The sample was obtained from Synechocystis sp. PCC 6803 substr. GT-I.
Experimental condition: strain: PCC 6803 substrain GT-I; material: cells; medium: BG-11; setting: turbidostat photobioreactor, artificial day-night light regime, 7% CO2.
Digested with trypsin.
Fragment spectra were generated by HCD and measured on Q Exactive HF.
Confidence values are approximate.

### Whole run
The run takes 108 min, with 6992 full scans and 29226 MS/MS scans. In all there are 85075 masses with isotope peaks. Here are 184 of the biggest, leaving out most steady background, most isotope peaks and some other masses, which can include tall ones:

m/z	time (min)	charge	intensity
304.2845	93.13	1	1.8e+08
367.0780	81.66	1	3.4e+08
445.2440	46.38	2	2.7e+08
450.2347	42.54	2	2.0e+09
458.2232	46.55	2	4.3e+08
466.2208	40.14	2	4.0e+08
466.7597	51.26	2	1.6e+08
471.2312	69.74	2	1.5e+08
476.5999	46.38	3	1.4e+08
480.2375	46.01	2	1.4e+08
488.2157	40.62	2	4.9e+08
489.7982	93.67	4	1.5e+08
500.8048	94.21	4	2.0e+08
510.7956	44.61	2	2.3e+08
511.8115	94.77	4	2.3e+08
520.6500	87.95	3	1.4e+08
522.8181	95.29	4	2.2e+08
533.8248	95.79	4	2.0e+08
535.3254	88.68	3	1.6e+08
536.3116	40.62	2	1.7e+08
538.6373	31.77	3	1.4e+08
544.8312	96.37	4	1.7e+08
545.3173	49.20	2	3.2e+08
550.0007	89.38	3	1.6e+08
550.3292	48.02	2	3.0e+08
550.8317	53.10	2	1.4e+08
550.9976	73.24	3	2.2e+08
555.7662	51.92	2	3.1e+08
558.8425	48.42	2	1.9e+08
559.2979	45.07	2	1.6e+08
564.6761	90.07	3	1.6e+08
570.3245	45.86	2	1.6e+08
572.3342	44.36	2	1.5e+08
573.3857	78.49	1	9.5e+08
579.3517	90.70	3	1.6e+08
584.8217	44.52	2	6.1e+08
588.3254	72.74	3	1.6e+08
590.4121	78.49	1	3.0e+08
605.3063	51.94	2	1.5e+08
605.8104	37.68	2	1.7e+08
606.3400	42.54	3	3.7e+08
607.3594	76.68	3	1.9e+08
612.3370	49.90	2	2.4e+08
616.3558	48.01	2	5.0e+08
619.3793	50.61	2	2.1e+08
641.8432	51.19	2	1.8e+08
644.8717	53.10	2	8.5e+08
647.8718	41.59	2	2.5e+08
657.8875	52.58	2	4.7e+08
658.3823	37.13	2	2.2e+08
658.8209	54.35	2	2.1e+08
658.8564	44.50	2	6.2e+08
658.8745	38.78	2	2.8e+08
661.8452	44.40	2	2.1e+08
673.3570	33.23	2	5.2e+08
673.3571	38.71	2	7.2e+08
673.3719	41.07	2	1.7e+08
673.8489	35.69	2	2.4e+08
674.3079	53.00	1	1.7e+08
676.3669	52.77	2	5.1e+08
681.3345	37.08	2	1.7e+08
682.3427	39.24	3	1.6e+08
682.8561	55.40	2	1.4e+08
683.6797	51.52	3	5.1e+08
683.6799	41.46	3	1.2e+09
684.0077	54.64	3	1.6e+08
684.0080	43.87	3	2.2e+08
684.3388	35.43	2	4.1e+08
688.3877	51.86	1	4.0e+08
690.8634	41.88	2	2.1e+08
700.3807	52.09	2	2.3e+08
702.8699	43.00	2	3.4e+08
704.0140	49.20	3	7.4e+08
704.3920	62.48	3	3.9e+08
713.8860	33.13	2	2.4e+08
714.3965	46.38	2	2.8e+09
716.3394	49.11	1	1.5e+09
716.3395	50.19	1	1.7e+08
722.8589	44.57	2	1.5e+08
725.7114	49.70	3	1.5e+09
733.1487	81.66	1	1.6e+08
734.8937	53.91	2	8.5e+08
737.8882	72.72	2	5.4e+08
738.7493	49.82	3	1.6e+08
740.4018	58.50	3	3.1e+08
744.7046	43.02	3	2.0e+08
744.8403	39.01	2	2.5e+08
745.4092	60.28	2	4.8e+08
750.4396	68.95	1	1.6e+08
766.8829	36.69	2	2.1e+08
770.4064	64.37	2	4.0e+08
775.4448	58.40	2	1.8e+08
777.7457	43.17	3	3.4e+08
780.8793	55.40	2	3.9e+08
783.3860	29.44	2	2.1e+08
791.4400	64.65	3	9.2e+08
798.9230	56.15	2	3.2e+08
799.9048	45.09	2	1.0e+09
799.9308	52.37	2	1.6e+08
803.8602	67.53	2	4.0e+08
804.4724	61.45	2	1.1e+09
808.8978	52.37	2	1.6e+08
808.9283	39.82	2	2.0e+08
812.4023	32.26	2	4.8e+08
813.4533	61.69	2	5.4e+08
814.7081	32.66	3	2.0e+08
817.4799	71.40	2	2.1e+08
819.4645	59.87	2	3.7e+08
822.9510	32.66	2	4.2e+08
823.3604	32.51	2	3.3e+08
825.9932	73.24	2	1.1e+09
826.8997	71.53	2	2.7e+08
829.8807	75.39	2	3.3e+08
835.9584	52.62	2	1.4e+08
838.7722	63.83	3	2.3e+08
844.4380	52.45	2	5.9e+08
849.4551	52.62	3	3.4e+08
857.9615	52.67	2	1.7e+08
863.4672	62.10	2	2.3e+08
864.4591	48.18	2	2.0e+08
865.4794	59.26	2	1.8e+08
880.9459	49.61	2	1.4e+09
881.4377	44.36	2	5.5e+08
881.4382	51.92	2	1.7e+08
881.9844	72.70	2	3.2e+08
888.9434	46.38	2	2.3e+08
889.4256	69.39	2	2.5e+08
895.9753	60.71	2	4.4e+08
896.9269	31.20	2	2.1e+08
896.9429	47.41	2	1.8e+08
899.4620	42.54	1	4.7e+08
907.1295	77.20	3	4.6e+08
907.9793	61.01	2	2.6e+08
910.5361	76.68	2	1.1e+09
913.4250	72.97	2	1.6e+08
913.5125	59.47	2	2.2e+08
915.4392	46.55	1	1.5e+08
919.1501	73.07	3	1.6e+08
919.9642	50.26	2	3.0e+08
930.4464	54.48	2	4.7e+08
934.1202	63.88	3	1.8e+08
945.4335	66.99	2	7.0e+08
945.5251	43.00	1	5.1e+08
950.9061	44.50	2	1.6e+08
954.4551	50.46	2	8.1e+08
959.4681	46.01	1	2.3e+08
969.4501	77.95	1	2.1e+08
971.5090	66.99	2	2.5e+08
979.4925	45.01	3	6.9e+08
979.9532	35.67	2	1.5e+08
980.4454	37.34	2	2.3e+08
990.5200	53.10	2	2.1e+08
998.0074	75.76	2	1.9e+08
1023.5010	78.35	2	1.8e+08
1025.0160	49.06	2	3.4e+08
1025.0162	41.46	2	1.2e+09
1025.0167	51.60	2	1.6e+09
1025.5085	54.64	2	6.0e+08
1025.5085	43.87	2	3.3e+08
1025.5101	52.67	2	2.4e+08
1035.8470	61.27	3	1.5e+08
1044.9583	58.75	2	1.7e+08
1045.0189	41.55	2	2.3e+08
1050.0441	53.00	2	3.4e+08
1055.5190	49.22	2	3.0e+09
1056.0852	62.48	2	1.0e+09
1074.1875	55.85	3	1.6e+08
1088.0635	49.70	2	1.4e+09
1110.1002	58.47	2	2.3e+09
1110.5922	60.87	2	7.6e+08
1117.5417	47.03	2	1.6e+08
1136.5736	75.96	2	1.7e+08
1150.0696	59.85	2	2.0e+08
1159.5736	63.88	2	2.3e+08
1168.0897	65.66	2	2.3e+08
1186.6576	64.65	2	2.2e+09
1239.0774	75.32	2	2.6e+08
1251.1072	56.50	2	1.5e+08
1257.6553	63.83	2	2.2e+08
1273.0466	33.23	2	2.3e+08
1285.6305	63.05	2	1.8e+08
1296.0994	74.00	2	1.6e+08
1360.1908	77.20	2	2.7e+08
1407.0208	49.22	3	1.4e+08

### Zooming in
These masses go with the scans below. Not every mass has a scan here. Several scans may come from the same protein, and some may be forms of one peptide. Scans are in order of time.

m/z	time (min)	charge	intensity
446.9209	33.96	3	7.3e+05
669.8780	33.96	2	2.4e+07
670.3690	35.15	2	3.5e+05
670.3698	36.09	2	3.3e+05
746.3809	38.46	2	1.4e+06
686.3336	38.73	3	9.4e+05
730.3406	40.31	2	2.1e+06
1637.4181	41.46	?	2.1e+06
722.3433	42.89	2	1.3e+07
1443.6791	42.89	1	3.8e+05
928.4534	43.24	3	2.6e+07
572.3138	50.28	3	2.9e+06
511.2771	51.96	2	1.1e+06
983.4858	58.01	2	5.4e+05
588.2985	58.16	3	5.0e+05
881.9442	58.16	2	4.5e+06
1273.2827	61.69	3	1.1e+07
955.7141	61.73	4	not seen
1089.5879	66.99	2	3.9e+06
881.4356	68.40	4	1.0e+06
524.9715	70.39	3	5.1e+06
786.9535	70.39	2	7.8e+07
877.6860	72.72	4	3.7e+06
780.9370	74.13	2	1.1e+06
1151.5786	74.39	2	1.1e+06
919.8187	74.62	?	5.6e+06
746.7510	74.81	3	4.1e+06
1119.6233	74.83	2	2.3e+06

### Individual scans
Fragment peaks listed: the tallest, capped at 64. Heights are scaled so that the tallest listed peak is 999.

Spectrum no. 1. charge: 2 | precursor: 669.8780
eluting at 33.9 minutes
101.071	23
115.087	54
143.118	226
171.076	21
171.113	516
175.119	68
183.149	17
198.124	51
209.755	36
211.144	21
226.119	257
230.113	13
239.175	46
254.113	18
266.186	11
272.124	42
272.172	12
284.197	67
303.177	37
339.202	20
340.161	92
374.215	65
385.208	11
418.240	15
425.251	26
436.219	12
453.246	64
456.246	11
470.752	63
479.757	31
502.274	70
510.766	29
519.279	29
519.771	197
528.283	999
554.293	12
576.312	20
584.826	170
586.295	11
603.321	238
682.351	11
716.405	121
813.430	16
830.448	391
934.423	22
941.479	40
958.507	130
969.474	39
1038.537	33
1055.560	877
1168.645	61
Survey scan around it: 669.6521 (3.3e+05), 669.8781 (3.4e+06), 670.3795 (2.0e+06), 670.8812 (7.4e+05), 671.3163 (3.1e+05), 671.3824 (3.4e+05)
Ranked matches: {"AVLPQNLTQAQR": "99%"}
Protein: 6-phosphogluconate dehydrogenase, decarboxylating (gnd, P52208)
Annotated peaks: 101.07 is immonium Q, 143.12 is a2, 171.11 is b2, 175.12 is y1, 183.15 is int(LP-CO), 198.12 is int(PQ-CO), 211.14 is int(LP), 226.12 is int(PQ), 230.11 is int(TQ), 266.19 is b3-H2O, 284.20 is b3, 303.18 is y2, 339.20 is int(LPQ), 340.16 is int(PQN), 374.22 is y3, 453.25 is int(LPQN), 470.75 is y8-H2O++, 479.76 is y8++, 502.27 is y4, 519.28 is y9-H2O++, 519.77 is y9-NH3++, 528.28 is y9++, 554.29 is int(PQNLT), 576.31 is y10-NH3++, 584.83 is y10++, 586.30 is y5-NH3, 603.32 is y5, 682.35 is int(PQNLTQ), 716.41 is y6, 830.45 is y7, 941.48 is y8-NH3, 958.51 is y8, 1038.54 is y9-NH3, 1055.56 is y9, 1168.65 is y10

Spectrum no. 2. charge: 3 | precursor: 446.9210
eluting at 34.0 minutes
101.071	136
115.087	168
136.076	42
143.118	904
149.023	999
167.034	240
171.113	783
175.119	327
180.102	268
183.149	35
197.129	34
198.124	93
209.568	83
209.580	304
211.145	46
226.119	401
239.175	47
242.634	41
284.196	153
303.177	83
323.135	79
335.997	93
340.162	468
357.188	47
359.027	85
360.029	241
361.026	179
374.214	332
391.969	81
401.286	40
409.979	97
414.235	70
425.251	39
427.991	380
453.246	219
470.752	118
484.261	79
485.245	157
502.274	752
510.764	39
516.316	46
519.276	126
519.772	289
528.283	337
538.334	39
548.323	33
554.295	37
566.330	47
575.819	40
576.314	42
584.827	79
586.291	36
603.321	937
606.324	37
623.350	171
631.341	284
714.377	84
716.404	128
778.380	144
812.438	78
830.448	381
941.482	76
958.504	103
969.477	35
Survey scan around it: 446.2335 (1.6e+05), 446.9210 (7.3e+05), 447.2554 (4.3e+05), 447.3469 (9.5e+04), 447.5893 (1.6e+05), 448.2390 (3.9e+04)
Same neutral mass as scan 1, in a different charge state and at about the same time. Recurring here: scan 1's y3, y4, y5, y6, y7, y8, y9++ and y10++.
Ranked matches: {"AVLPQNLTQAQR": "99%"}
Protein: 6-phosphogluconate dehydrogenase, decarboxylating (gnd, P52208)
Annotated peaks: 101.07 is immonium Q, 143.12 is a2, 171.11 is b2, 175.12 is y1, 183.15 is int(LP-CO), 198.12 is int(PQ-CO), 211.15 is int(LP), 226.12 is int(PQ), 284.20 is b3, 303.18 is y2, 340.16 is int(PQN), 357.19 is y3-NH3, 374.21 is y3, 414.24 is int(LTQA), 453.25 is int(LPQN), 470.75 is y8-H2O++, 484.26 is y4-H2O, 485.25 is y4-NH3, 502.27 is y4, 519.28 is y9-H2O++, 519.77 is y9-NH3++, 528.28 is y9++, 554.30 is int(PQNLT), 575.82 is y10-H2O++, 576.31 is y10-NH3++, 584.83 is y10++, 586.29 is y5-NH3, 603.32 is y5, 606.32 is b6-NH3, 623.35 is b6, 716.40 is y6, 812.44 is y7-H2O, 830.45 is y7, 941.48 is y8-NH3, 958.50 is y8
Likely interfering peptide: LM(+15.99)DDIIR [z=2] - 401.29 is y3, 516.32 is y4, 631.34 is y5, 778.38 is y6

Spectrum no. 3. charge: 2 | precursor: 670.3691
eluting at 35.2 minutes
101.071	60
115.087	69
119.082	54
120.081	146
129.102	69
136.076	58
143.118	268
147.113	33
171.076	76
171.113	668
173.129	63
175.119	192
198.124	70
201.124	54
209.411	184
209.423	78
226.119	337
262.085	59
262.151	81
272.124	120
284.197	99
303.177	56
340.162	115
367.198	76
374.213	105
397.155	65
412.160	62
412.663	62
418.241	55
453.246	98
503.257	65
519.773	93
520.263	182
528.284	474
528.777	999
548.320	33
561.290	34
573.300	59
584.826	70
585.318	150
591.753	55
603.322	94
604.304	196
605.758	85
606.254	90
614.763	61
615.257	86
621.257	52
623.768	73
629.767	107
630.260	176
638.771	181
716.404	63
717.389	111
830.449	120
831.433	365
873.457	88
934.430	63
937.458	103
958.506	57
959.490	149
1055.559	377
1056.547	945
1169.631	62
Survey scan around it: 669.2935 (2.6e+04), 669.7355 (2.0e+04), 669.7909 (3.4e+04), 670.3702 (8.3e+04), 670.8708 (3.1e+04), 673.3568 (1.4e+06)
Against scan 1, this peptide measures about 0.98 Da heavier. Shared peaks include scan 1's b2, b3, y1, y2 and y3. Shifted by that mass: scan 1's y4 to 503.26, y5 to 604.30, y6 to 717.39, y7 to 831.43, y8 to 959.49.
Ranked matches: {"AVLPQNLTQ(+0.98)AQR": "90%", "AVLPQN(+0.98)LTQAQR": "5%"}
Protein: 6-phosphogluconate dehydrogenase, decarboxylating (gnd, P52208)
Annotated peaks (first sequence): 101.07 is immonium Q, 143.12 is a2, 171.11 is b2, 175.12 is y1, 198.12 is int(PQ-CO), 226.12 is int(PQ), 284.20 is b3, 303.18 is y2, 340.16 is int(PQN), 374.21 is y3, 453.25 is int(LPQN), 503.26 is y4, 519.77 is y9-H2O++, 520.26 is y9-NH3++, 528.78 is y9++, 585.32 is y10++, 604.30 is y5, 717.39 is y6, 831.43 is y7, 959.49 is y8, 1056.55 is y9, 1169.63 is y10

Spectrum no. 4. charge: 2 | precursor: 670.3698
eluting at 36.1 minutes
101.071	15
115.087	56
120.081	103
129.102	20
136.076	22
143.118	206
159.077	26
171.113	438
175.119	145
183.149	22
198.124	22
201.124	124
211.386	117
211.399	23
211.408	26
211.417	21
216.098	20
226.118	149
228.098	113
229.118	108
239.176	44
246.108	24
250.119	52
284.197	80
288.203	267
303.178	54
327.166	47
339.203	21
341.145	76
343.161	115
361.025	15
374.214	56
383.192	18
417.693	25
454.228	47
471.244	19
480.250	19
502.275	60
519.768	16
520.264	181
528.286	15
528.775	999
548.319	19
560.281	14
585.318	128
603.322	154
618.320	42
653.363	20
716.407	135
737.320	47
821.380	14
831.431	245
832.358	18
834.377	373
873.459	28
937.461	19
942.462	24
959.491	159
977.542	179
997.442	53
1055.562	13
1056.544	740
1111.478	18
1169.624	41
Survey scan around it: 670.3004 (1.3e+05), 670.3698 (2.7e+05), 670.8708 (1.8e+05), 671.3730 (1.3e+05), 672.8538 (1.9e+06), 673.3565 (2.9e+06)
Same precursor as scan 3. A modification may sit on another residue here, which would move the fragments between the two sites. Recurring here: that scan's y2, y3, y7, y8, y9, y9++, y10 and y10++.
Ranked matches: {"AVLPQN(+0.98)LTQAQR": "99%"}
Protein: 6-phosphogluconate dehydrogenase, decarboxylating (gnd, P52208)
Annotated peaks: 101.07 is immonium Q, 143.12 is a2, 171.11 is b2, 175.12 is y1, 198.12 is int(PQ-CO), 201.12 is int(N(+0.98)L-CO), 226.12 is int(PQ), 229.12 is int(N(+0.98)L), 284.20 is b3, 303.18 is y2, 339.20 is int(LPQ), 341.15 is int(PQN(+0.98)), 374.21 is y3, 454.23 is int(LPQN(+0.98)), 471.24 is y8-H2O++, 480.25 is y8++, 502.28 is y4, 519.77 is y9-H2O++, 520.26 is y9-NH3++, 528.78 is y9++, 585.32 is y10++, 603.32 is y5, 716.41 is y6, 831.43 is y7, 942.46 is y8-NH3, 959.49 is y8, 1056.54 is y9, 1169.62 is y10

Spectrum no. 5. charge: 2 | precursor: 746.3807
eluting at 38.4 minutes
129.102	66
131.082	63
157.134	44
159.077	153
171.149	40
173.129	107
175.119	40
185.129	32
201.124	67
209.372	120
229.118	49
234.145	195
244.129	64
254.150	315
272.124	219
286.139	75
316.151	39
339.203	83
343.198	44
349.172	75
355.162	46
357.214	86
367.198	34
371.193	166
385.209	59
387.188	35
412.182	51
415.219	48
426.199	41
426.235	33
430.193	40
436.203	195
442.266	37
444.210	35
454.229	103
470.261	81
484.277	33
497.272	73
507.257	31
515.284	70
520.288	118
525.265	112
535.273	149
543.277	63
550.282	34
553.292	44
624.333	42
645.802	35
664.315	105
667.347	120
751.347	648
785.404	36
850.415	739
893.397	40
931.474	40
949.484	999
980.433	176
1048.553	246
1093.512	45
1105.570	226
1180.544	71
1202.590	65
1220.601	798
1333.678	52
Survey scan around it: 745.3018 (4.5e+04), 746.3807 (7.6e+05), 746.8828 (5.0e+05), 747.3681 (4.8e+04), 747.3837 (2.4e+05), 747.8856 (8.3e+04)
Ranked matches: {"ASLN(+0.98)GVVVSEVSDSK": "99%"}
Protein: ParA family chromosome partitioning protein (sll6036, Q6YRW8)
Annotated peaks: 129.10 is y1-H2O, 131.08 is a2, 159.08 is b2, 173.13 is int(SL-CO), 201.12 is int(SL), 229.12 is int(LN(+0.98)), 234.15 is y2, 254.15 is b3-H2O, 272.12 is int(N(+0.98)GV), 286.14 is int(LN(+0.98)G), 316.15 is int(SLN(+0.98)), 349.17 is y3, 371.19 is int(N(+0.98)GVV), 385.21 is int(LN(+0.98)GV), 387.19 is b4, 415.22 is int(VVSE), 426.20 is b5-H2O, 436.20 is y4, 444.21 is b5, 515.28 is a6, 525.27 is b6-H2O, 535.27 is y5, 543.28 is b6, 553.29 is y11++, 624.33 is b7-H2O, 664.32 is y6, 667.35 is y13++, 751.35 is y7, 850.42 is y8, 931.47 is y9-H2O, 949.48 is y9, 1048.55 is y10, 1105.57 is y11, 1202.59 is y12-H2O, 1220.60 is y12, 1333.68 is y13

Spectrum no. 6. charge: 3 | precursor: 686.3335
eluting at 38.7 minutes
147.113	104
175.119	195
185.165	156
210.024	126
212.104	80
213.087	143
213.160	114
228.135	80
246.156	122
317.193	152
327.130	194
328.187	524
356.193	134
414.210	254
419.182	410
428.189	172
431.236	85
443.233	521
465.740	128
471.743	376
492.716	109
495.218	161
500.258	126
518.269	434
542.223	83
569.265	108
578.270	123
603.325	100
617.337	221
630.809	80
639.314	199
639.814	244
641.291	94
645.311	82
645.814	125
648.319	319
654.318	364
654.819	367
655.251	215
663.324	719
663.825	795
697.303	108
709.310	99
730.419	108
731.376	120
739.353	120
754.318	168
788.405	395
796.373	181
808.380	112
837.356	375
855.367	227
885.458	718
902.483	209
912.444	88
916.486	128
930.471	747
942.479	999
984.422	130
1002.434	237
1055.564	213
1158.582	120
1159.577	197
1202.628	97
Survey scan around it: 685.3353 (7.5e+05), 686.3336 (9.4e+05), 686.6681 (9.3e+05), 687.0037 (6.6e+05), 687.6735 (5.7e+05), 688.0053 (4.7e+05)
Ranked matches: {"PDNPAC(+57.02)VTFIGPGGAGHYVK": "99%"}
Protein: 6-phosphogluconate dehydrogenase, decarboxylating (gnd, P52208)
Annotated peaks: 147.11 is y1, 212.10 is int(GPG), 213.09 is b2, 327.13 is b3, 443.23 is y9++, 471.74 is y10++, 495.22 is b5, 603.33 is y5, 655.25 is b6, 754.32 is b7, 788.41 is y8, 837.36 is b8-H2O, 855.37 is b8, 885.46 is y9, 942.48 is y10, 984.42 is b9-H2O, 1002.43 is b9, 1055.56 is y11, 1202.63 is y12

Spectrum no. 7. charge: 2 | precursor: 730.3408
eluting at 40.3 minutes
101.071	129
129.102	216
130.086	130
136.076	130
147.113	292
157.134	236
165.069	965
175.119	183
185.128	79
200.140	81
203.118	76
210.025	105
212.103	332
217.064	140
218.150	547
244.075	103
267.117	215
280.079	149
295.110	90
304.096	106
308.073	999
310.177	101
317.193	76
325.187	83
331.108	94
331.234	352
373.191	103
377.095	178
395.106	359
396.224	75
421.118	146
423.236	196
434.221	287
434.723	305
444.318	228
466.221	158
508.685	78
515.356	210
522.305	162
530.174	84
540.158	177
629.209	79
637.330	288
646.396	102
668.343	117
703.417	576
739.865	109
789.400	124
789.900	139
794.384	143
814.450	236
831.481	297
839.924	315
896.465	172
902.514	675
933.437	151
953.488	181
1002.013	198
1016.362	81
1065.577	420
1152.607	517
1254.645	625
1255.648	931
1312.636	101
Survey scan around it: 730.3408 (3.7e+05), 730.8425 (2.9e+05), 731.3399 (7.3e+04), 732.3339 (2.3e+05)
Ranked matches: {"M(+15.99)C(+57.02)SYAQGMALIAK": "99%"}
Protein: 6-phosphogluconate dehydrogenase, decarboxylating (gnd, P52208)
Annotated peaks: 101.07 is immonium Q, 129.10 is y1-H2O, 130.09 is y1-NH3, 136.08 is immonium Y, 147.11 is y1, 157.13 is int(AL-CO), 185.13 is int(AL), 200.14 is y2-H2O, 218.15 is y2, 244.08 is b2-CH4SO, 280.08 is a2, 308.07 is b2, 331.11 is b3-CH4SO, 331.23 is y3, 373.19 is int(GMAL), 377.10 is b3-H2O, 395.11 is b3, 444.32 is y4, 515.36 is y5, 540.16 is b4-H2O, 629.21 is b5, 646.40 is y6, 703.42 is y7, 814.45 is y8-NH3, 831.48 is y8, 902.51 is y9, 1016.36 is b9, 1065.58 is y10, 1152.61 is y11, 1312.64 is y12

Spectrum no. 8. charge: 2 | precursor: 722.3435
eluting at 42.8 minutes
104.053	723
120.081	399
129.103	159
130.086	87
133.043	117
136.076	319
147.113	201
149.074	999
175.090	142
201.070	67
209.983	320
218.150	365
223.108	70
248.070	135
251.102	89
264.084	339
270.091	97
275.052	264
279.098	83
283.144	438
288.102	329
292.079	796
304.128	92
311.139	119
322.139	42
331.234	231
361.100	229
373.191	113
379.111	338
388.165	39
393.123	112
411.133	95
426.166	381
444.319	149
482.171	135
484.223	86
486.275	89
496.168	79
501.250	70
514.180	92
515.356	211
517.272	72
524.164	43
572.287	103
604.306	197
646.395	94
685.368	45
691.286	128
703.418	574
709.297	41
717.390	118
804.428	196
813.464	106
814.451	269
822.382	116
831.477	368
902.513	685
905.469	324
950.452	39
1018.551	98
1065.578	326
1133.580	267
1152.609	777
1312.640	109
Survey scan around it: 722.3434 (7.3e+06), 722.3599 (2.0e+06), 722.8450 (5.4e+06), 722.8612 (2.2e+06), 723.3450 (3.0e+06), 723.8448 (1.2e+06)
Against scan 7, this peptide measures about 15.99 Da lighter. The peaks in common include that scan's y5, y6, y7, y8, y9, y10, y11 and y12. Shifted by that mass: that scan's b2 to 292.08, b3 to 379.11.
Ranked matches: {"MC(+57.02)SYAQGMALIAK": "99%"}
Protein: 6-phosphogluconate dehydrogenase, decarboxylating (gnd, P52208)
Annotated peaks: 104.05 is immonium M, 129.10 is y1-H2O, 130.09 is y1-NH3, 133.04 is immonium C(cam), 136.08 is immonium Y, 147.11 is y1, 218.15 is y2, 223.11 is int(SY-CO), 248.07 is int(C(+57.02)S), 251.10 is int(SY), 264.08 is a2, 292.08 is b2, 304.13 is int(SYA-H2O), 322.14 is int(SYA), 331.23 is y3, 361.10 is b3-H2O, 373.19 is int(GMAL), 379.11 is b3, 388.17 is int(AQGM), 393.12 is int(C(+57.02)SY-H2O), 411.13 is int(C(+57.02)SY), 444.32 is y4, 482.17 is int(C(+57.02)SYA), 515.36 is y5, 524.16 is b4-H2O, 646.40 is y6, 703.42 is y7, 814.45 is y8-NH3, 831.48 is y8, 902.51 is y9, 1065.58 is y10, 1152.61 is y11, 1312.64 is y12
Likely interfering peptide: FYDLTSISGQANK [z=2] - 311.14 is b2, 426.17 is b3, 517.27 is y5, 604.31 is y6, 717.39 is y7, 905.47 is y9, 1018.55 is y10, 1133.58 is y11

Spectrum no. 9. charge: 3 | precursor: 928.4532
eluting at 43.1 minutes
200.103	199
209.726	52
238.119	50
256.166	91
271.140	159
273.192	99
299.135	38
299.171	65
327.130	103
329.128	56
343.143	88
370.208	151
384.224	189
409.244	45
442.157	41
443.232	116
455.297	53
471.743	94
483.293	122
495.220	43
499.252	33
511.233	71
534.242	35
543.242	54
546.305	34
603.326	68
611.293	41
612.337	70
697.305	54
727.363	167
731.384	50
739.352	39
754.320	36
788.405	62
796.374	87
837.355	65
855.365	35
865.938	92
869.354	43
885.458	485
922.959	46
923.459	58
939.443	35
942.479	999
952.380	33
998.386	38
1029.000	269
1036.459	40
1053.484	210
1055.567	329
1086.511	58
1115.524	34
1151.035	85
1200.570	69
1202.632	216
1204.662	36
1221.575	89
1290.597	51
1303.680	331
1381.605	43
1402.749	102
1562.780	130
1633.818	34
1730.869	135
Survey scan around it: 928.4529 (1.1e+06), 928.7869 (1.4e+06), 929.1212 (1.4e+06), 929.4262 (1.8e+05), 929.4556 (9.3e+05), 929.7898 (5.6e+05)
Against scan 6, the neutral mass is about 726.36 Da heavier. Shared peaks include scan 6's y5, y8, y9, y9++, y10, y10++, y11 and y12. Shifted by that mass: that scan's b2 to 939.44 (b9 here), b3 to 1053.48 (b10 here), b5 to 1221.58 (b12 here), b6 to 1381.61 (b13 here).
Ranked matches: {"IAAQVEDPDNPAC(+57.02)VTFIGPGGAGHYVK": "99%"}
Protein: 6-phosphogluconate dehydrogenase, decarboxylating (gnd, P52208)
Annotated peaks: 200.10 is int(AQ), 256.17 is b3, 271.14 is int(AAQ), 299.17 is int(AQV), 327.13 is int(PDN), 329.13 is int(PAC(+57.02)), 370.21 is int(AAQV), 384.22 is b4, 409.24 is y3, 442.16 is int(DPDN), 443.23 is y9++, 455.30 is a5, 471.74 is y10++, 483.29 is b5, 495.22 is int(PDNPA), 546.31 is y4, 603.33 is y5, 612.34 is b6, 727.36 is b7, 731.38 is y7, 788.41 is y8, 865.94 is y17++, 885.46 is y9, 922.96 is y18++, 923.46 is y18++ 13C, 939.44 is b9, 942.48 is y10, 1029.00 is y20++, 1036.46 is b10-NH3, 1053.48 is b10, 1055.57 is y11, 1086.51 is y21++, 1151.04 is y22++, 1200.57 is y23++, 1202.63 is y12, 1221.58 is b12, 1303.68 is y13, 1381.61 is b13, 1402.75 is y14, 1562.78 is y15, 1633.82 is y16, 1730.87 is y17

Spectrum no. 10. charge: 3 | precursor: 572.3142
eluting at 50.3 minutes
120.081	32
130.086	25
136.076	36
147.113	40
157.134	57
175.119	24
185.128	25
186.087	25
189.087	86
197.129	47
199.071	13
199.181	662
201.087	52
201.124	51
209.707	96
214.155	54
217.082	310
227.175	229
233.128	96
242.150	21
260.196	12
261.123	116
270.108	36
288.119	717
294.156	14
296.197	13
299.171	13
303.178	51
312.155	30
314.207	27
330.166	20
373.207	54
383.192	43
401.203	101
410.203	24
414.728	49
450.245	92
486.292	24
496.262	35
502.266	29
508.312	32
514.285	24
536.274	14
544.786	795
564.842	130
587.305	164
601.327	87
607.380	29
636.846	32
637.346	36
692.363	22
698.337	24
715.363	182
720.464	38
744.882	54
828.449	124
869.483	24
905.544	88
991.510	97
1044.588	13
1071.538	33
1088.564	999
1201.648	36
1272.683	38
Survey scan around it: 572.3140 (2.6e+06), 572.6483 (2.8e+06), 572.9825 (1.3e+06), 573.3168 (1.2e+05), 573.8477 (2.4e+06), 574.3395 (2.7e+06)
Ranked matches: {"ILSEALPYIQHFAGR": "99%"}
Protein: Acetylglutamate kinase (argB, P73326)
Annotated peaks: 120.08 is immonium F, 136.08 is immonium Y, 157.13 is int(AL-CO), 175.12 is y1, 185.13 is int(AL), 189.09 is int(SE-CO), 199.07 is int(SE-H2O), 199.18 is a2, 201.09 is int(EA), 201.12 is int(LS), 214.16 is int(IQ-CO), 217.08 is int(SE), 227.18 is b2, 233.13 is int(PY-CO), 242.15 is int(IQ), 261.12 is int(PY), 270.11 is int(SEA-H2O), 288.12 is int(SEA), 294.16 is y5++, 296.20 is b3-H2O, 303.18 is y3, 312.16 is int(LSE-H2O), 314.21 is b3, 330.17 is int(LSE), 401.20 is int(LSEA), 414.73 is y7++, 450.25 is y4, 486.29 is a5, 496.26 is y8++, 502.27 is int(PYIQ), 514.29 is b5, 536.27 is y9-NH3++, 544.79 is y9++, 587.31 is y5, 601.33 is y10++, 636.85 is y11++, 637.35 is y11++ 13C, 692.36 is y12-H2O++, 698.34 is y6-NH3, 715.36 is y6, 744.88 is y13++, 828.45 is y7, 869.48 is b8-H2O, 991.51 is y8, 1071.54 is y9-NH3, 1088.56 is y9, 1201.65 is y10, 1272.68 is y11

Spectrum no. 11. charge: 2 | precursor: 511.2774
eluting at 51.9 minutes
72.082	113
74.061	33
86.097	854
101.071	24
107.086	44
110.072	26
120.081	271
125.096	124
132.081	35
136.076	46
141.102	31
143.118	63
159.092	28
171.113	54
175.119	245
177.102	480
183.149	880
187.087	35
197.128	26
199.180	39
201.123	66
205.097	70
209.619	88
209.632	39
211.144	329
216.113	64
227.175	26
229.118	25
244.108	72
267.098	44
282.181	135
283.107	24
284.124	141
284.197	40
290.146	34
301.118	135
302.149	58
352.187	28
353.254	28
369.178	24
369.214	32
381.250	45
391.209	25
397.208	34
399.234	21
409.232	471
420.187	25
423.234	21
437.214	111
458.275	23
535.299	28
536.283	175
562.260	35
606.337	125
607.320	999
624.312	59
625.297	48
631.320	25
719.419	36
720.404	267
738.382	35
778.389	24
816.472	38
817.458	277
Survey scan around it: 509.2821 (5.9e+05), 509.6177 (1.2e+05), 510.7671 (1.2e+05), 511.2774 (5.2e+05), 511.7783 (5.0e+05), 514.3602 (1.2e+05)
Ranked matches: {"GFPIAVFN(+0.98)R": "99%"}
Protein: 6-phosphogluconate dehydrogenase, decarboxylating (gnd, P52208)
Annotated peaks: 72.08 is immonium V, 86.10 is immonium L/I, 120.08 is immonium F, 143.12 is int(AV-CO), 171.11 is int(AV), 175.12 is y1, 177.10 is a2, 183.15 is int(PI-CO), 187.09 is b2-H2O, 205.10 is b2, 211.14 is int(PI), 282.18 is int(PIA), 284.20 is int(IAV), 290.15 is y2, 302.15 is b3, 381.25 is int(PIAV), 409.23 is y7++, 420.19 is y3-NH3, 437.21 is y3, 536.28 is y4, 607.32 is y5, 720.40 is y6, 817.46 is y7

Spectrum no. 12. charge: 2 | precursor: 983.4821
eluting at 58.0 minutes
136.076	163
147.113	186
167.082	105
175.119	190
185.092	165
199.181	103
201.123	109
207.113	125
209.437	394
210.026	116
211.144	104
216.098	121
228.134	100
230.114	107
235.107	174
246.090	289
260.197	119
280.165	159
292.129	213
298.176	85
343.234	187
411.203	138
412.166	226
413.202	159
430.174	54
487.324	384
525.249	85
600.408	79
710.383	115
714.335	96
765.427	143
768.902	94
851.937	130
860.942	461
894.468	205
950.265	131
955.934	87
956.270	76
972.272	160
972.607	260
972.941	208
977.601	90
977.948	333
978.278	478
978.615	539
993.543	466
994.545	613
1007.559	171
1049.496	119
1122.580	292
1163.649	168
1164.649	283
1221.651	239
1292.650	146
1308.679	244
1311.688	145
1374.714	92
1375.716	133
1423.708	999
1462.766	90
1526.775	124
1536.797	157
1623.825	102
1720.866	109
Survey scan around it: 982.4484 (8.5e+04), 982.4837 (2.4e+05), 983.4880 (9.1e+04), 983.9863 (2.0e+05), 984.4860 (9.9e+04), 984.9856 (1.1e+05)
Ranked matches: {"MNPSIN(+0.98)SVDIESATAFIR": "99%"}
Protein: histidine kinase (slr1983, P74139)
Annotated peaks: 175.12 is y1, 246.09 is b2, 280.17 is int(PSI-H2O), 298.18 is int(PSI), 412.17 is b4-H2O, 413.20 is int(PSIN(+0.98)), 430.17 is b4, 525.25 is b5-H2O, 765.43 is y7, 768.90 is y14++, 851.94 is y16-H2O++, 860.94 is y16++, 894.47 is y8, 1007.56 is y9, 1122.58 is y10, 1221.65 is y11, 1308.68 is y12, 1423.71 is y13, 1536.80 is y14, 1623.83 is y15, 1720.87 is y16

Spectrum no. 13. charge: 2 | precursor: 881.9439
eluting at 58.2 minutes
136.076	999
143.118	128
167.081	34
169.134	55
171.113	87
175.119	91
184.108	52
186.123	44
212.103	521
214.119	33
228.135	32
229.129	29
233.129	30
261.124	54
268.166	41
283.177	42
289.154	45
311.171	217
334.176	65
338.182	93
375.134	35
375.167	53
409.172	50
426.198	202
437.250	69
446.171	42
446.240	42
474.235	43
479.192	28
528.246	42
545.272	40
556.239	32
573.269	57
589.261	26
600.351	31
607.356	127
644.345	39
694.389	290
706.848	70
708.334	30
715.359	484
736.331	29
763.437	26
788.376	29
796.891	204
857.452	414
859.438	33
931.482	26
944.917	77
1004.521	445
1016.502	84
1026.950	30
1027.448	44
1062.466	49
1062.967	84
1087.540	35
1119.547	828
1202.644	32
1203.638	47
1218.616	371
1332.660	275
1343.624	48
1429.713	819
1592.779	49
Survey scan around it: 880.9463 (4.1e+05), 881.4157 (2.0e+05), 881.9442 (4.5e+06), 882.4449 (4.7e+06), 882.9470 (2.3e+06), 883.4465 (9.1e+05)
Ranked matches: {"GIYPNVDFYSGLVYR": "99%"}
Protein: Citrate synthase (gltA, Q59977)
Annotated peaks: 136.08 is immonium Y, 143.12 is a2, 171.11 is b2, 175.12 is y1, 184.11 is int(PN-CO), 186.12 is int(NV-CO), 212.10 is int(PN), 214.12 is int(NV), 233.13 is int(YP-CO), 261.12 is int(YP), 311.17 is int(PNV), 334.18 is b3, 338.18 is y2, 375.17 is int(YPN), 426.20 is int(PNVD), 437.25 is y3, 474.24 is int(YPNV), 528.25 is b5-NH3, 545.27 is b5, 573.27 is int(PNVDF), 607.36 is y5, 644.35 is b6, 694.39 is y6, 706.85 is y12-NH3++, 715.36 is y12++, 736.33 is int(PNVDFY), 788.38 is y13-NH3++, 796.89 is y13++, 857.45 is y7, 1004.52 is y8, 1119.55 is y9, 1218.62 is y10, 1332.66 is y11, 1429.71 is y12, 1592.78 is y13

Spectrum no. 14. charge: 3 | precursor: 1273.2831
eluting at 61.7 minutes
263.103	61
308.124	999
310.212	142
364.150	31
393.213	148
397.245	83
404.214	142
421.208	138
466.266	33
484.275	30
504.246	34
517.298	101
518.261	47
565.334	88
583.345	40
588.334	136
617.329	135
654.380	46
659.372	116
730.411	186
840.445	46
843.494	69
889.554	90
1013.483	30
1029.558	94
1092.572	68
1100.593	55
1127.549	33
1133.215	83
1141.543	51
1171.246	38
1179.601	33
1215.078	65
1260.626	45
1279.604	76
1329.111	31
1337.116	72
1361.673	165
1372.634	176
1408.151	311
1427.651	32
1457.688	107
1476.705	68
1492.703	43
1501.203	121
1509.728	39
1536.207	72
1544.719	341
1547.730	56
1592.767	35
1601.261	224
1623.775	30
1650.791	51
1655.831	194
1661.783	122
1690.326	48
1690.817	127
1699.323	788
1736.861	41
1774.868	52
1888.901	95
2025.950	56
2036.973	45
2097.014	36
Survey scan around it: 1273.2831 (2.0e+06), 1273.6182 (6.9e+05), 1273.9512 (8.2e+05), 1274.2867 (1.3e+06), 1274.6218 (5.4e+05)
Ranked matches: {"SGYIPVISSVAADEFGQAHNINADTC(+57.02)AGELAAALGAEK": "99%"}
Protein: Acetylglutamate kinase (argB, P73326)
Annotated peaks: 308.12 is b3, 310.21 is int(IPV), 393.21 is a4, 397.25 is int(PVIS), 404.21 is y4, 421.21 is b4, 484.28 is int(PVISS), 517.30 is y5, 518.26 is b5, 583.35 is int(PVISSV), 588.33 is y6, 617.33 is b6, 659.37 is y7, 730.41 is b7, 843.49 is y9, 1013.48 is y20++, 1029.56 is y11, 1100.59 is y12, 1127.55 is b22-NH3++, 1141.54 is y23++, 1215.08 is y24++, 1279.60 is b25++, 1337.12 is y26++, 1361.67 is y14, 1372.63 is y27++, 1408.15 is y28++, 1457.69 is y29++, 1476.71 is y15, 1501.20 is y30++, 1536.21 is b30-NH3++, 1544.72 is b30++, 1547.73 is y16, 1601.26 is y32++, 1650.79 is y33++, 1661.78 is y17, 1690.33 is y34-H2O++, 1690.82 is y34-NH3++, 1699.32 is y34++, 1774.87 is y18, 1888.90 is y19, 2025.95 is y20, 2097.01 is y21

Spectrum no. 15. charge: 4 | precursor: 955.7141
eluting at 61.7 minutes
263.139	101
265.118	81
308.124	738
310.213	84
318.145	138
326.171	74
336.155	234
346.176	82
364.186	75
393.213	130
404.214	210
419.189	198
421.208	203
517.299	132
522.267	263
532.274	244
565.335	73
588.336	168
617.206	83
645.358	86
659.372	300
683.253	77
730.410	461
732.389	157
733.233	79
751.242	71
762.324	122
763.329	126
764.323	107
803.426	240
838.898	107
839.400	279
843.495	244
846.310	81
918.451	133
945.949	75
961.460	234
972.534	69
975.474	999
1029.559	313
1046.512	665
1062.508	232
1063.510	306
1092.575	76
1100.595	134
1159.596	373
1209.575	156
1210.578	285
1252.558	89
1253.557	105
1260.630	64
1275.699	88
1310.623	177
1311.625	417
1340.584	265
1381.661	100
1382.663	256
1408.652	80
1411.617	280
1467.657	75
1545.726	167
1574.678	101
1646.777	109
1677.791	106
Ranked matches: {"SGYIPVISSVAADEFGQAHNINADTC(+57.02)AGELAAALGAEK as its M+2 isotope": "65%", "SGYIPVISSVAADEFGQAHNIN(+0.98)ADTC(+57.02)AGELAAALGAEK as its M+1 isotope": "10%", "SGYIPVISSVAADEFGQAHN(+0.98)INADTC(+57.02)AGELAAALGAEK as its M+1 isotope": "10%"}
Protein: Acetylglutamate kinase (argB, P73326)
Annotated peaks (first sequence): 308.12 is b3, 310.21 is int(IPV), 393.21 is a4, 404.21 is y4, 421.21 is b4, 517.30 is y5, 588.34 is y6, 659.37 is y7, 730.41 is b7, 843.50 is y9, 972.53 is y10, 1029.56 is y11, 1100.60 is y12

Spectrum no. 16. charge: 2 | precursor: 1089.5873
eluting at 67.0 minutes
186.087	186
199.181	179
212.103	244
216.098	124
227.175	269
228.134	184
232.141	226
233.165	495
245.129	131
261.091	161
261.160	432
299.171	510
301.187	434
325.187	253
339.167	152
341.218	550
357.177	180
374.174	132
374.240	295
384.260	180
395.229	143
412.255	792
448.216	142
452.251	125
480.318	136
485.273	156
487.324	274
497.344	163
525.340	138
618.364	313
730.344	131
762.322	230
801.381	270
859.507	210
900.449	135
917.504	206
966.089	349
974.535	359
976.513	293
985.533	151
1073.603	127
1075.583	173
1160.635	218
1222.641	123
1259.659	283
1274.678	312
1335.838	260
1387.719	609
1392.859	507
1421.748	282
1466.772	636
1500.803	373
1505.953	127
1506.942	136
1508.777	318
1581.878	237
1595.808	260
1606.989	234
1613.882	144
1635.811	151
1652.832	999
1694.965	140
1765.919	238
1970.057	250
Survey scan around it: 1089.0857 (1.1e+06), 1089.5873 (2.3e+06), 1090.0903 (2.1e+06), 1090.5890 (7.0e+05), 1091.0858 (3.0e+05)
Ranked matches: {"LLNALGSSFNSVDQLMLNIK as its M+1 isotope": "99%"}
Protein: histidine kinase (slr1983, P74139)
Annotated peaks: 199.18 is a2, 227.18 is b2, 299.17 is int(LNA), 341.22 is b3, 357.18 is int(DQL), 374.24 is y3, 384.26 is a4, 395.23 is b4-NH3, 412.26 is b4, 448.22 is int(FNSV), 487.32 is y4, 497.34 is a5, 525.34 is b5, 618.36 is y5, 859.51 is y7, 974.54 is y8, 1073.60 is y9, 1160.64 is y10, 1274.68 is y11, 1421.75 is y12, 1508.78 is y13, 1595.81 is y14, 1635.81 is y15-NH3, 1652.83 is y15, 1765.92 is y16

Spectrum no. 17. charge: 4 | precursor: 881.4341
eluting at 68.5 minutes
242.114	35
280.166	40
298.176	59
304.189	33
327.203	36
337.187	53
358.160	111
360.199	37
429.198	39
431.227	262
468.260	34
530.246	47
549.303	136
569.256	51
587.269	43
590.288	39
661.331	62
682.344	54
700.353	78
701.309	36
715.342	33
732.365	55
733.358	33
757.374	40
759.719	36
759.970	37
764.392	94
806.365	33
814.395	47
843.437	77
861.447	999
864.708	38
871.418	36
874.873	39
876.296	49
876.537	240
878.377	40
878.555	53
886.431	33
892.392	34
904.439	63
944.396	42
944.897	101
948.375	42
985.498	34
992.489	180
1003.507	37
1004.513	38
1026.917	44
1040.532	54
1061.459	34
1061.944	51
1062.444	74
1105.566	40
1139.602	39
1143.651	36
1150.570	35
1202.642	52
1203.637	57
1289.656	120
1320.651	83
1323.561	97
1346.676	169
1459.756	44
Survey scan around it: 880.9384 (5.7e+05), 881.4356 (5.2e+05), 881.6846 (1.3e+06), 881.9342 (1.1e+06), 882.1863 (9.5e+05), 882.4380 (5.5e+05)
Ranked matches: {"DLEATGLGFVGM(+15.99)GVSGGEEGALLGPSLMPGGTPAAYK": "90%"}
Protein: 6-phosphogluconate dehydrogenase, decarboxylating (gnd, P52208)
Annotated peaks: 242.11 is int(GPS), 280.17 is int(PSL-H2O), 298.18 is int(PSL), 358.16 is b3, 429.20 is b4, 431.23 is y9++, 530.25 is b5, 549.30 is y5, 569.26 is b6-H2O, 587.27 is b6, 682.34 is b7-H2O, 700.35 is b7, 757.37 is b8, 764.39 is y8, 843.44 is y9-H2O, 861.45 is y9, 886.43 is b9-H2O, 904.44 is b9, 985.50 is b10-H2O, 992.49 is y10, 1003.51 is b10, 1004.51 is b10 13C, 1105.57 is y11, 1289.66 is y13, 1346.68 is y14, 1459.76 is y15

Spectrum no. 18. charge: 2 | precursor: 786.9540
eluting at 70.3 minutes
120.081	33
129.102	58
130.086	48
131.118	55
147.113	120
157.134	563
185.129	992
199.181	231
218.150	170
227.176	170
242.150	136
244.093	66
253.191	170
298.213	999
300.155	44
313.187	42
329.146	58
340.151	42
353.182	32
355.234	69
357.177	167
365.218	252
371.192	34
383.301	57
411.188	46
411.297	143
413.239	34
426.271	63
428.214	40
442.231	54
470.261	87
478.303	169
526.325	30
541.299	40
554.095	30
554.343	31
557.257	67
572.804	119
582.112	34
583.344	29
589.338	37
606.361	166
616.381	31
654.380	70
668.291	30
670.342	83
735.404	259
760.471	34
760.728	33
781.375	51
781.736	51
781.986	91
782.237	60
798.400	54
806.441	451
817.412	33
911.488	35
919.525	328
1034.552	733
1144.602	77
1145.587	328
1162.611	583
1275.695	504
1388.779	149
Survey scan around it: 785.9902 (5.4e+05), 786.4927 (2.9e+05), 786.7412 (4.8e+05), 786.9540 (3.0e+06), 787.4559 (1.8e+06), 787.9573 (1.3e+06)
Ranked matches: {"AIILQDLAEQLFAK": "99%"}
Protein: Citrate synthase (gltA, Q59977)
Annotated peaks: 120.08 is immonium F, 129.10 is y1-H2O, 130.09 is y1-NH3, 147.11 is y1, 157.13 is a2, 185.13 is b2, 199.18 is int(II-CO), 218.15 is y2, 227.18 is int(II), 242.15 is int(LQ), 244.09 is int(QD), 298.21 is b3, 300.16 is int(DLA), 329.15 is int(AEQ), 353.18 is int(EQL-H2O), 355.23 is int(ILQ), 357.18 is int(LQD), 365.22 is y3, 371.19 is int(EQL), 383.30 is a4, 411.30 is b4, 428.21 is int(QDLA), 442.23 is int(LAEQ), 470.26 is int(ILQD), 478.30 is y4, 572.80 is y10-H2O++, 589.34 is y5-NH3, 606.36 is y5, 654.38 is b6, 735.40 is y6, 806.44 is y7, 919.53 is y8, 1034.55 is y9, 1144.60 is y10-H2O, 1145.59 is y10-NH3, 1162.61 is y10, 1275.70 is y11, 1388.78 is y12

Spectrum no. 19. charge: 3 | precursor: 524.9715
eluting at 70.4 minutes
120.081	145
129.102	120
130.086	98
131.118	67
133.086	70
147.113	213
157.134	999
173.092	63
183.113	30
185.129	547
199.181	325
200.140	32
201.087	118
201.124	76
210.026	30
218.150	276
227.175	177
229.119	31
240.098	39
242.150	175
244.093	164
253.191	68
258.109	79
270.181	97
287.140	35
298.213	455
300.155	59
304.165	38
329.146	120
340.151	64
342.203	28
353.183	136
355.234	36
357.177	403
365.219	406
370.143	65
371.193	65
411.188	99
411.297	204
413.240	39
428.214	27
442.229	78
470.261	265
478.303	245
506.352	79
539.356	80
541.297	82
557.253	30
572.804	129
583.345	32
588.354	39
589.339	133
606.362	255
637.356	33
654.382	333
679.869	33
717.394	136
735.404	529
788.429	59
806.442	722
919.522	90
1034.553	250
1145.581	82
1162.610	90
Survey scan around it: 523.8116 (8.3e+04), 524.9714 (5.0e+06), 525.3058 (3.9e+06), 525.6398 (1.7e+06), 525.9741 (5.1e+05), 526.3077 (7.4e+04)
The same neutral mass as scan 18, at another charge and at about the same time. The peaks in common include that scan's y3, y4, y5, y6, y7, y8, y9 and y10.
Ranked matches: {"AIILQDLAEQLFAK": "99%"}
Protein: Citrate synthase (gltA, Q59977)
Annotated peaks: 120.08 is immonium F, 129.10 is y1-H2O, 130.09 is y1-NH3, 147.11 is y1, 157.13 is a2, 173.09 is int(AE-CO), 183.11 is y3++, 185.13 is b2, 199.18 is int(II-CO), 200.14 is y2-H2O, 201.09 is int(AE), 201.12 is y2-NH3, 218.15 is y2, 227.18 is int(II), 229.12 is int(DL), 240.10 is int(EQ-H2O), 242.15 is int(LQ), 244.09 is int(QD), 258.11 is int(EQ), 298.21 is b3, 300.16 is int(DLA), 329.15 is int(AEQ), 353.18 is int(EQL-H2O), 355.23 is int(ILQ), 357.18 is int(LQD), 365.22 is y3, 371.19 is int(EQL), 411.30 is b4, 428.21 is int(QDLA), 442.23 is int(LAEQ), 470.26 is int(ILQD), 478.30 is y4, 539.36 is b5, 572.80 is y10-H2O++, 589.34 is y5-NH3, 606.36 is y5, 637.36 is b6-NH3, 654.38 is b6, 717.39 is y6-H2O, 735.40 is y6, 788.43 is y7-H2O, 806.44 is y7, 919.52 is y8, 1034.55 is y9, 1145.58 is y10-NH3, 1162.61 is y10

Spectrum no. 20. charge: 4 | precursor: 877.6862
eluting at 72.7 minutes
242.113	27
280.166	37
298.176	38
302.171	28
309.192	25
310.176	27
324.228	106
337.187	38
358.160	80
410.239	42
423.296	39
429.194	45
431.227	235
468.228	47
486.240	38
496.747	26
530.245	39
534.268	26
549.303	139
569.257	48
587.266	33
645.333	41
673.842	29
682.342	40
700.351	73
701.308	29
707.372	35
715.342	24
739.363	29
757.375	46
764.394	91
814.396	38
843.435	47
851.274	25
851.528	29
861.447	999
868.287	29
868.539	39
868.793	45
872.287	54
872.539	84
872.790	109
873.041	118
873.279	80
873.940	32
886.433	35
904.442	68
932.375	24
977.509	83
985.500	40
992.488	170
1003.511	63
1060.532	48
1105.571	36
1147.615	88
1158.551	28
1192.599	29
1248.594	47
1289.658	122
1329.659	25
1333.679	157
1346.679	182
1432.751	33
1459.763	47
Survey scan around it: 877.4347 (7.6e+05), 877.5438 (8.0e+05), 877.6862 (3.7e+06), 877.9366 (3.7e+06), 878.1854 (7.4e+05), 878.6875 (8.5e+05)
Ranked matches: {"DLEATGLGFVGMGVSGGEEGALLGPSLMPGGTPAAYK as its M+1 isotope": "99%"}
Protein: 6-phosphogluconate dehydrogenase, decarboxylating (gnd, P52208)
Annotated peaks: 242.11 is int(GPS), 280.17 is int(PSL-H2O), 298.18 is int(PSL), 310.18 is y2, 358.16 is b3, 429.19 is b4, 431.23 is y9++, 496.75 is y10++, 530.25 is b5, 549.30 is y5, 569.26 is b6-H2O, 587.27 is b6, 645.33 is y13++, 673.84 is y14++, 682.34 is b7-H2O, 700.35 is b7, 707.37 is y7, 739.36 is b8-H2O, 757.38 is b8, 764.39 is y8, 843.44 is y9-H2O, 861.45 is y9, 886.43 is b9-H2O, 904.44 is b9, 985.50 is b10-H2O, 992.49 is y10, 1003.51 is b10, 1060.53 is b11, 1105.57 is y11, 1192.60 is y12, 1248.59 is b13, 1289.66 is y13, 1329.66 is b14-H2O, 1346.68 is y14, 1459.76 is y15

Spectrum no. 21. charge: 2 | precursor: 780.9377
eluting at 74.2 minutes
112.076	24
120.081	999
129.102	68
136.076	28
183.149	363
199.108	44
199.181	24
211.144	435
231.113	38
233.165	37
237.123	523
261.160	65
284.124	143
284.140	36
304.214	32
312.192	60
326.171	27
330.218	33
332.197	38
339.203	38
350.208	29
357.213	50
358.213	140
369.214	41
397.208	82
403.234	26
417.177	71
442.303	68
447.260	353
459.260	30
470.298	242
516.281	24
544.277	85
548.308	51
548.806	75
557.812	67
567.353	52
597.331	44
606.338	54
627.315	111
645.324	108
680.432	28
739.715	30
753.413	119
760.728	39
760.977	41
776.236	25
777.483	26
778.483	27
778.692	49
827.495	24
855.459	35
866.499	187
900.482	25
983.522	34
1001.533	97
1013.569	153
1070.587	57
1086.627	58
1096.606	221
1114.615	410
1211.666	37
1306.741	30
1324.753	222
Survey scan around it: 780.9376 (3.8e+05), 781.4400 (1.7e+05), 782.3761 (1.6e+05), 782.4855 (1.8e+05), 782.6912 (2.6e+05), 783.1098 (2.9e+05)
Ranked matches: {"KLDIPADLFTPLFA": "99%"}
Protein: Citrate synthase (gltA, Q59977)
Annotated peaks: 120.08 is immonium F, 183.15 is int(IP-CO), 199.11 is int(TP), 211.14 is int(IP), 233.17 is int(LF-CO), 237.12 is y2, 261.16 is int(LF), 284.12 is int(PAD), 312.19 is int(TPL), 326.17 is int(DIP), 332.20 is y3-H2O, 339.20 is b3-H2O, 350.21 is y3, 357.21 is b3, 358.21 is int(PLF), 397.21 is int(DIPA), 442.30 is a4, 447.26 is y4, 459.26 is int(LFTP), 470.30 is b4, 544.28 is int(PADLF), 548.31 is y5, 548.81 is b10-H2O++, 557.81 is b10++, 567.35 is b5, 597.33 is b11-H2O++, 606.34 is b11++, 645.32 is int(PADLFT), 753.41 is b7, 866.50 is b8, 1013.57 is b9, 1086.63 is a10, 1096.61 is b10-H2O, 1114.62 is b10, 1211.67 is b11, 1306.74 is b12-H2O, 1324.75 is b12

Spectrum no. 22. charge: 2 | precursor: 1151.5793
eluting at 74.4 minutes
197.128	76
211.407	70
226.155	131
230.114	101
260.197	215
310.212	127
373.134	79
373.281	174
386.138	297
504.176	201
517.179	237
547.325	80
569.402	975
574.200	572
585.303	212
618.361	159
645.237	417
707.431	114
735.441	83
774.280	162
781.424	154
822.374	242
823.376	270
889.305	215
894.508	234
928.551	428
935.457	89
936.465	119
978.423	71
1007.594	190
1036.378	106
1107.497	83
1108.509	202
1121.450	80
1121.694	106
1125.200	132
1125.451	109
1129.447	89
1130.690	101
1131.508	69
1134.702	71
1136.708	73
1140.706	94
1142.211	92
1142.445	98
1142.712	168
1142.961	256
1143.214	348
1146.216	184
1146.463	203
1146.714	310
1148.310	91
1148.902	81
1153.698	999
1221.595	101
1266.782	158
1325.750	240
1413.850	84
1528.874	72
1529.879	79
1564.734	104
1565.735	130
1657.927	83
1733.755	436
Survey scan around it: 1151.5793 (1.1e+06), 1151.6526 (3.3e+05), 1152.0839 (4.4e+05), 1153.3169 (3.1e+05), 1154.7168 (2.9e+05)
Ranked matches: {"C(+39.99)IEMGAEDFLPKPFDPVLLK": "70%"}
Protein: histidine kinase (slr1983, P74139), if the peptide is right
Annotated peaks: 197.13 is int(PV), 226.16 is int(PK), 260.20 is y2, 310.21 is int(PVL), 373.13 is int(GAED), 373.28 is y3, 386.14 is b3, 517.18 is b4, 569.40 is y5, 574.20 is b5, 585.30 is int(PKPFD), 645.24 is b6, 707.43 is y12++, 774.28 is b7, 889.31 is b8, 928.55 is y8, 1036.38 is b9, 1153.70 is y10, 1266.78 is y11, 1413.85 is y12, 1528.87 is y13, 1529.88 is y13 13C, 1657.93 is y14, 1733.76 is b15

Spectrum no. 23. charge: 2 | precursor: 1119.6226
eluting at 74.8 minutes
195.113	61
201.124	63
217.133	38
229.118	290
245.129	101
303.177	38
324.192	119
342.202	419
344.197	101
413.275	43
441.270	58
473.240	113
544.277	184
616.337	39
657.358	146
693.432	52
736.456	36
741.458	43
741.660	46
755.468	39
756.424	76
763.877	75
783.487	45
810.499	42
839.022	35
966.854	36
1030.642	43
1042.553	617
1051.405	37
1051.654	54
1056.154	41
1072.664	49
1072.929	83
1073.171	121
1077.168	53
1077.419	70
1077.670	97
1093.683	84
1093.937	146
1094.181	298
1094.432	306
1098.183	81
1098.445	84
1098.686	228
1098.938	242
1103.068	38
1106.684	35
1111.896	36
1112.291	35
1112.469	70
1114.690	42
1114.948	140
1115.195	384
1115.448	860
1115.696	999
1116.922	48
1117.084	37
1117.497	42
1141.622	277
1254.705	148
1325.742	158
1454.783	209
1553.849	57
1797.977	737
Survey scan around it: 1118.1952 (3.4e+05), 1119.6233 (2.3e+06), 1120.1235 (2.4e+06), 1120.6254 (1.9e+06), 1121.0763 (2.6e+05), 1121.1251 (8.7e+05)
Ranked matches: {"EVLVPFVEAIVPTVELAEQR": "95%"}
Protein: Ribosome maturation factor RimM (rimM, P74035)
Annotated peaks: 201.12 is a2, 229.12 is b2, 303.18 is y2, 324.19 is b3-H2O, 342.20 is b3, 344.20 is int(VPF), 413.28 is a4, 441.27 is b4, 473.24 is int(PFVE), 544.28 is int(PFVEA), 616.34 is y5, 657.36 is int(PFVEAI), 1042.55 is y9, 1141.62 is y10, 1254.71 is y11, 1325.74 is y12, 1454.78 is y13, 1553.85 is y14, 1797.98 is y16

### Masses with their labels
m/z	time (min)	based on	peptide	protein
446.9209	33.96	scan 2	AVLPQNLTQAQR	gnd
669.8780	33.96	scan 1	AVLPQNLTQAQR	gnd
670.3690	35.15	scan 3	AVLPQNLTQ(+0.98)AQR (site uncertain)	gnd
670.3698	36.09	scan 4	AVLPQN(+0.98)LTQAQR	gnd
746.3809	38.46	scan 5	ASLN(+0.98)GVVVSEVSDSK	ParA family chromosome partitioning protein (Q6YRW8)
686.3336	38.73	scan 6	PDNPAC(+57.02)VTFIGPGGAGHYVK	gnd
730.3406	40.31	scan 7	M(+15.99)C(+57.02)SYAQGMALIAK	gnd
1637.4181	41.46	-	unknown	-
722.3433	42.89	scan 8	MC(+57.02)SYAQGMALIAK	gnd
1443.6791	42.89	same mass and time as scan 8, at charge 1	MC(+57.02)SYAQGMALIAK	gnd
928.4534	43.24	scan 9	IAAQVEDPDNPAC(+57.02)VTFIGPGGAGHYVK	gnd
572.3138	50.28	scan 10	ILSEALPYIQHFAGR	argB
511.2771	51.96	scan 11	GFPIAVFN(+0.98)R	gnd
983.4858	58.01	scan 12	MNPSIN(+0.98)SVDIESATAFIR	histidine kinase (P74139)
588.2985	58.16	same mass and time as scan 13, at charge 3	GIYPNVDFYSGLVYR	gltA
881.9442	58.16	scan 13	GIYPNVDFYSGLVYR	gltA
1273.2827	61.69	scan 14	SGYIPVISSVAADEFGQAHNINADTC(+57.02)AGELAAALGAEK	argB
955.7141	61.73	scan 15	SGYIPVISSVAADEFGQAHNINADTC(+57.02)AGELAAALGAEK as its M+2 isotope (uncertain)	argB
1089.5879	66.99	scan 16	LLNALGSSFNSVDQLMLNIK as its M+1 isotope	histidine kinase (P74139)
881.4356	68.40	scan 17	DLEATGLGFVGM(+15.99)GVSGGEEGALLGPSLMPGGTPAAYK	gnd
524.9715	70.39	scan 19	AIILQDLAEQLFAK	gltA
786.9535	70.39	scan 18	AIILQDLAEQLFAK	gltA
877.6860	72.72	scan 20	DLEATGLGFVGMGVSGGEEGALLGPSLMPGGTPAAYK as its M+1 isotope	gnd
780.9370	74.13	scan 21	KLDIPADLFTPLFA	gltA
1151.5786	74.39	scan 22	C(+39.99)IEMGAEDFLPKPFDPVLLK (uncertain)	histidine kinase (P74139), if the peptide is right
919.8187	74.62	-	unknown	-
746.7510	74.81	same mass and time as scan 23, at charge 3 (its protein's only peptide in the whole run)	EVLVPFVEAIVPTVELAEQR	rimM (rests on one peptide)
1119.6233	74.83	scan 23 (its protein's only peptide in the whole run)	EVLVPFVEAIVPTVELAEQR	rimM (rests on one peptide)

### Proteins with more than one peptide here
- Scans 1, 2, 3, 4, 6, 7, 8, 9, 11, 17 and 20: 6 peptides of 6-phosphogluconate dehydrogenase, decarboxylating (gnd, P52208). These scans cover residues 33-41, 122-158, 167-193, 342-354 and 446-457 of its 482 residues.
- Scans 10, 14 and 15: 2 peptides of Acetylglutamate kinase (argB, P73326). These scans cover residues 18-32 and 168-205 of its 297 residues.
- Scans 12 and 16: 2 peptides of histidine kinase (slr1983, P74139). These scans cover residues 2-19 and 558-577 of its 603 residues. Scan 22 may belong here too.
- Scans 13, 18, 19 and 21: 3 peptides of Citrate synthase (gltA, Q59977). These scans cover residues 276-289 and 314-342 of its 397 residues.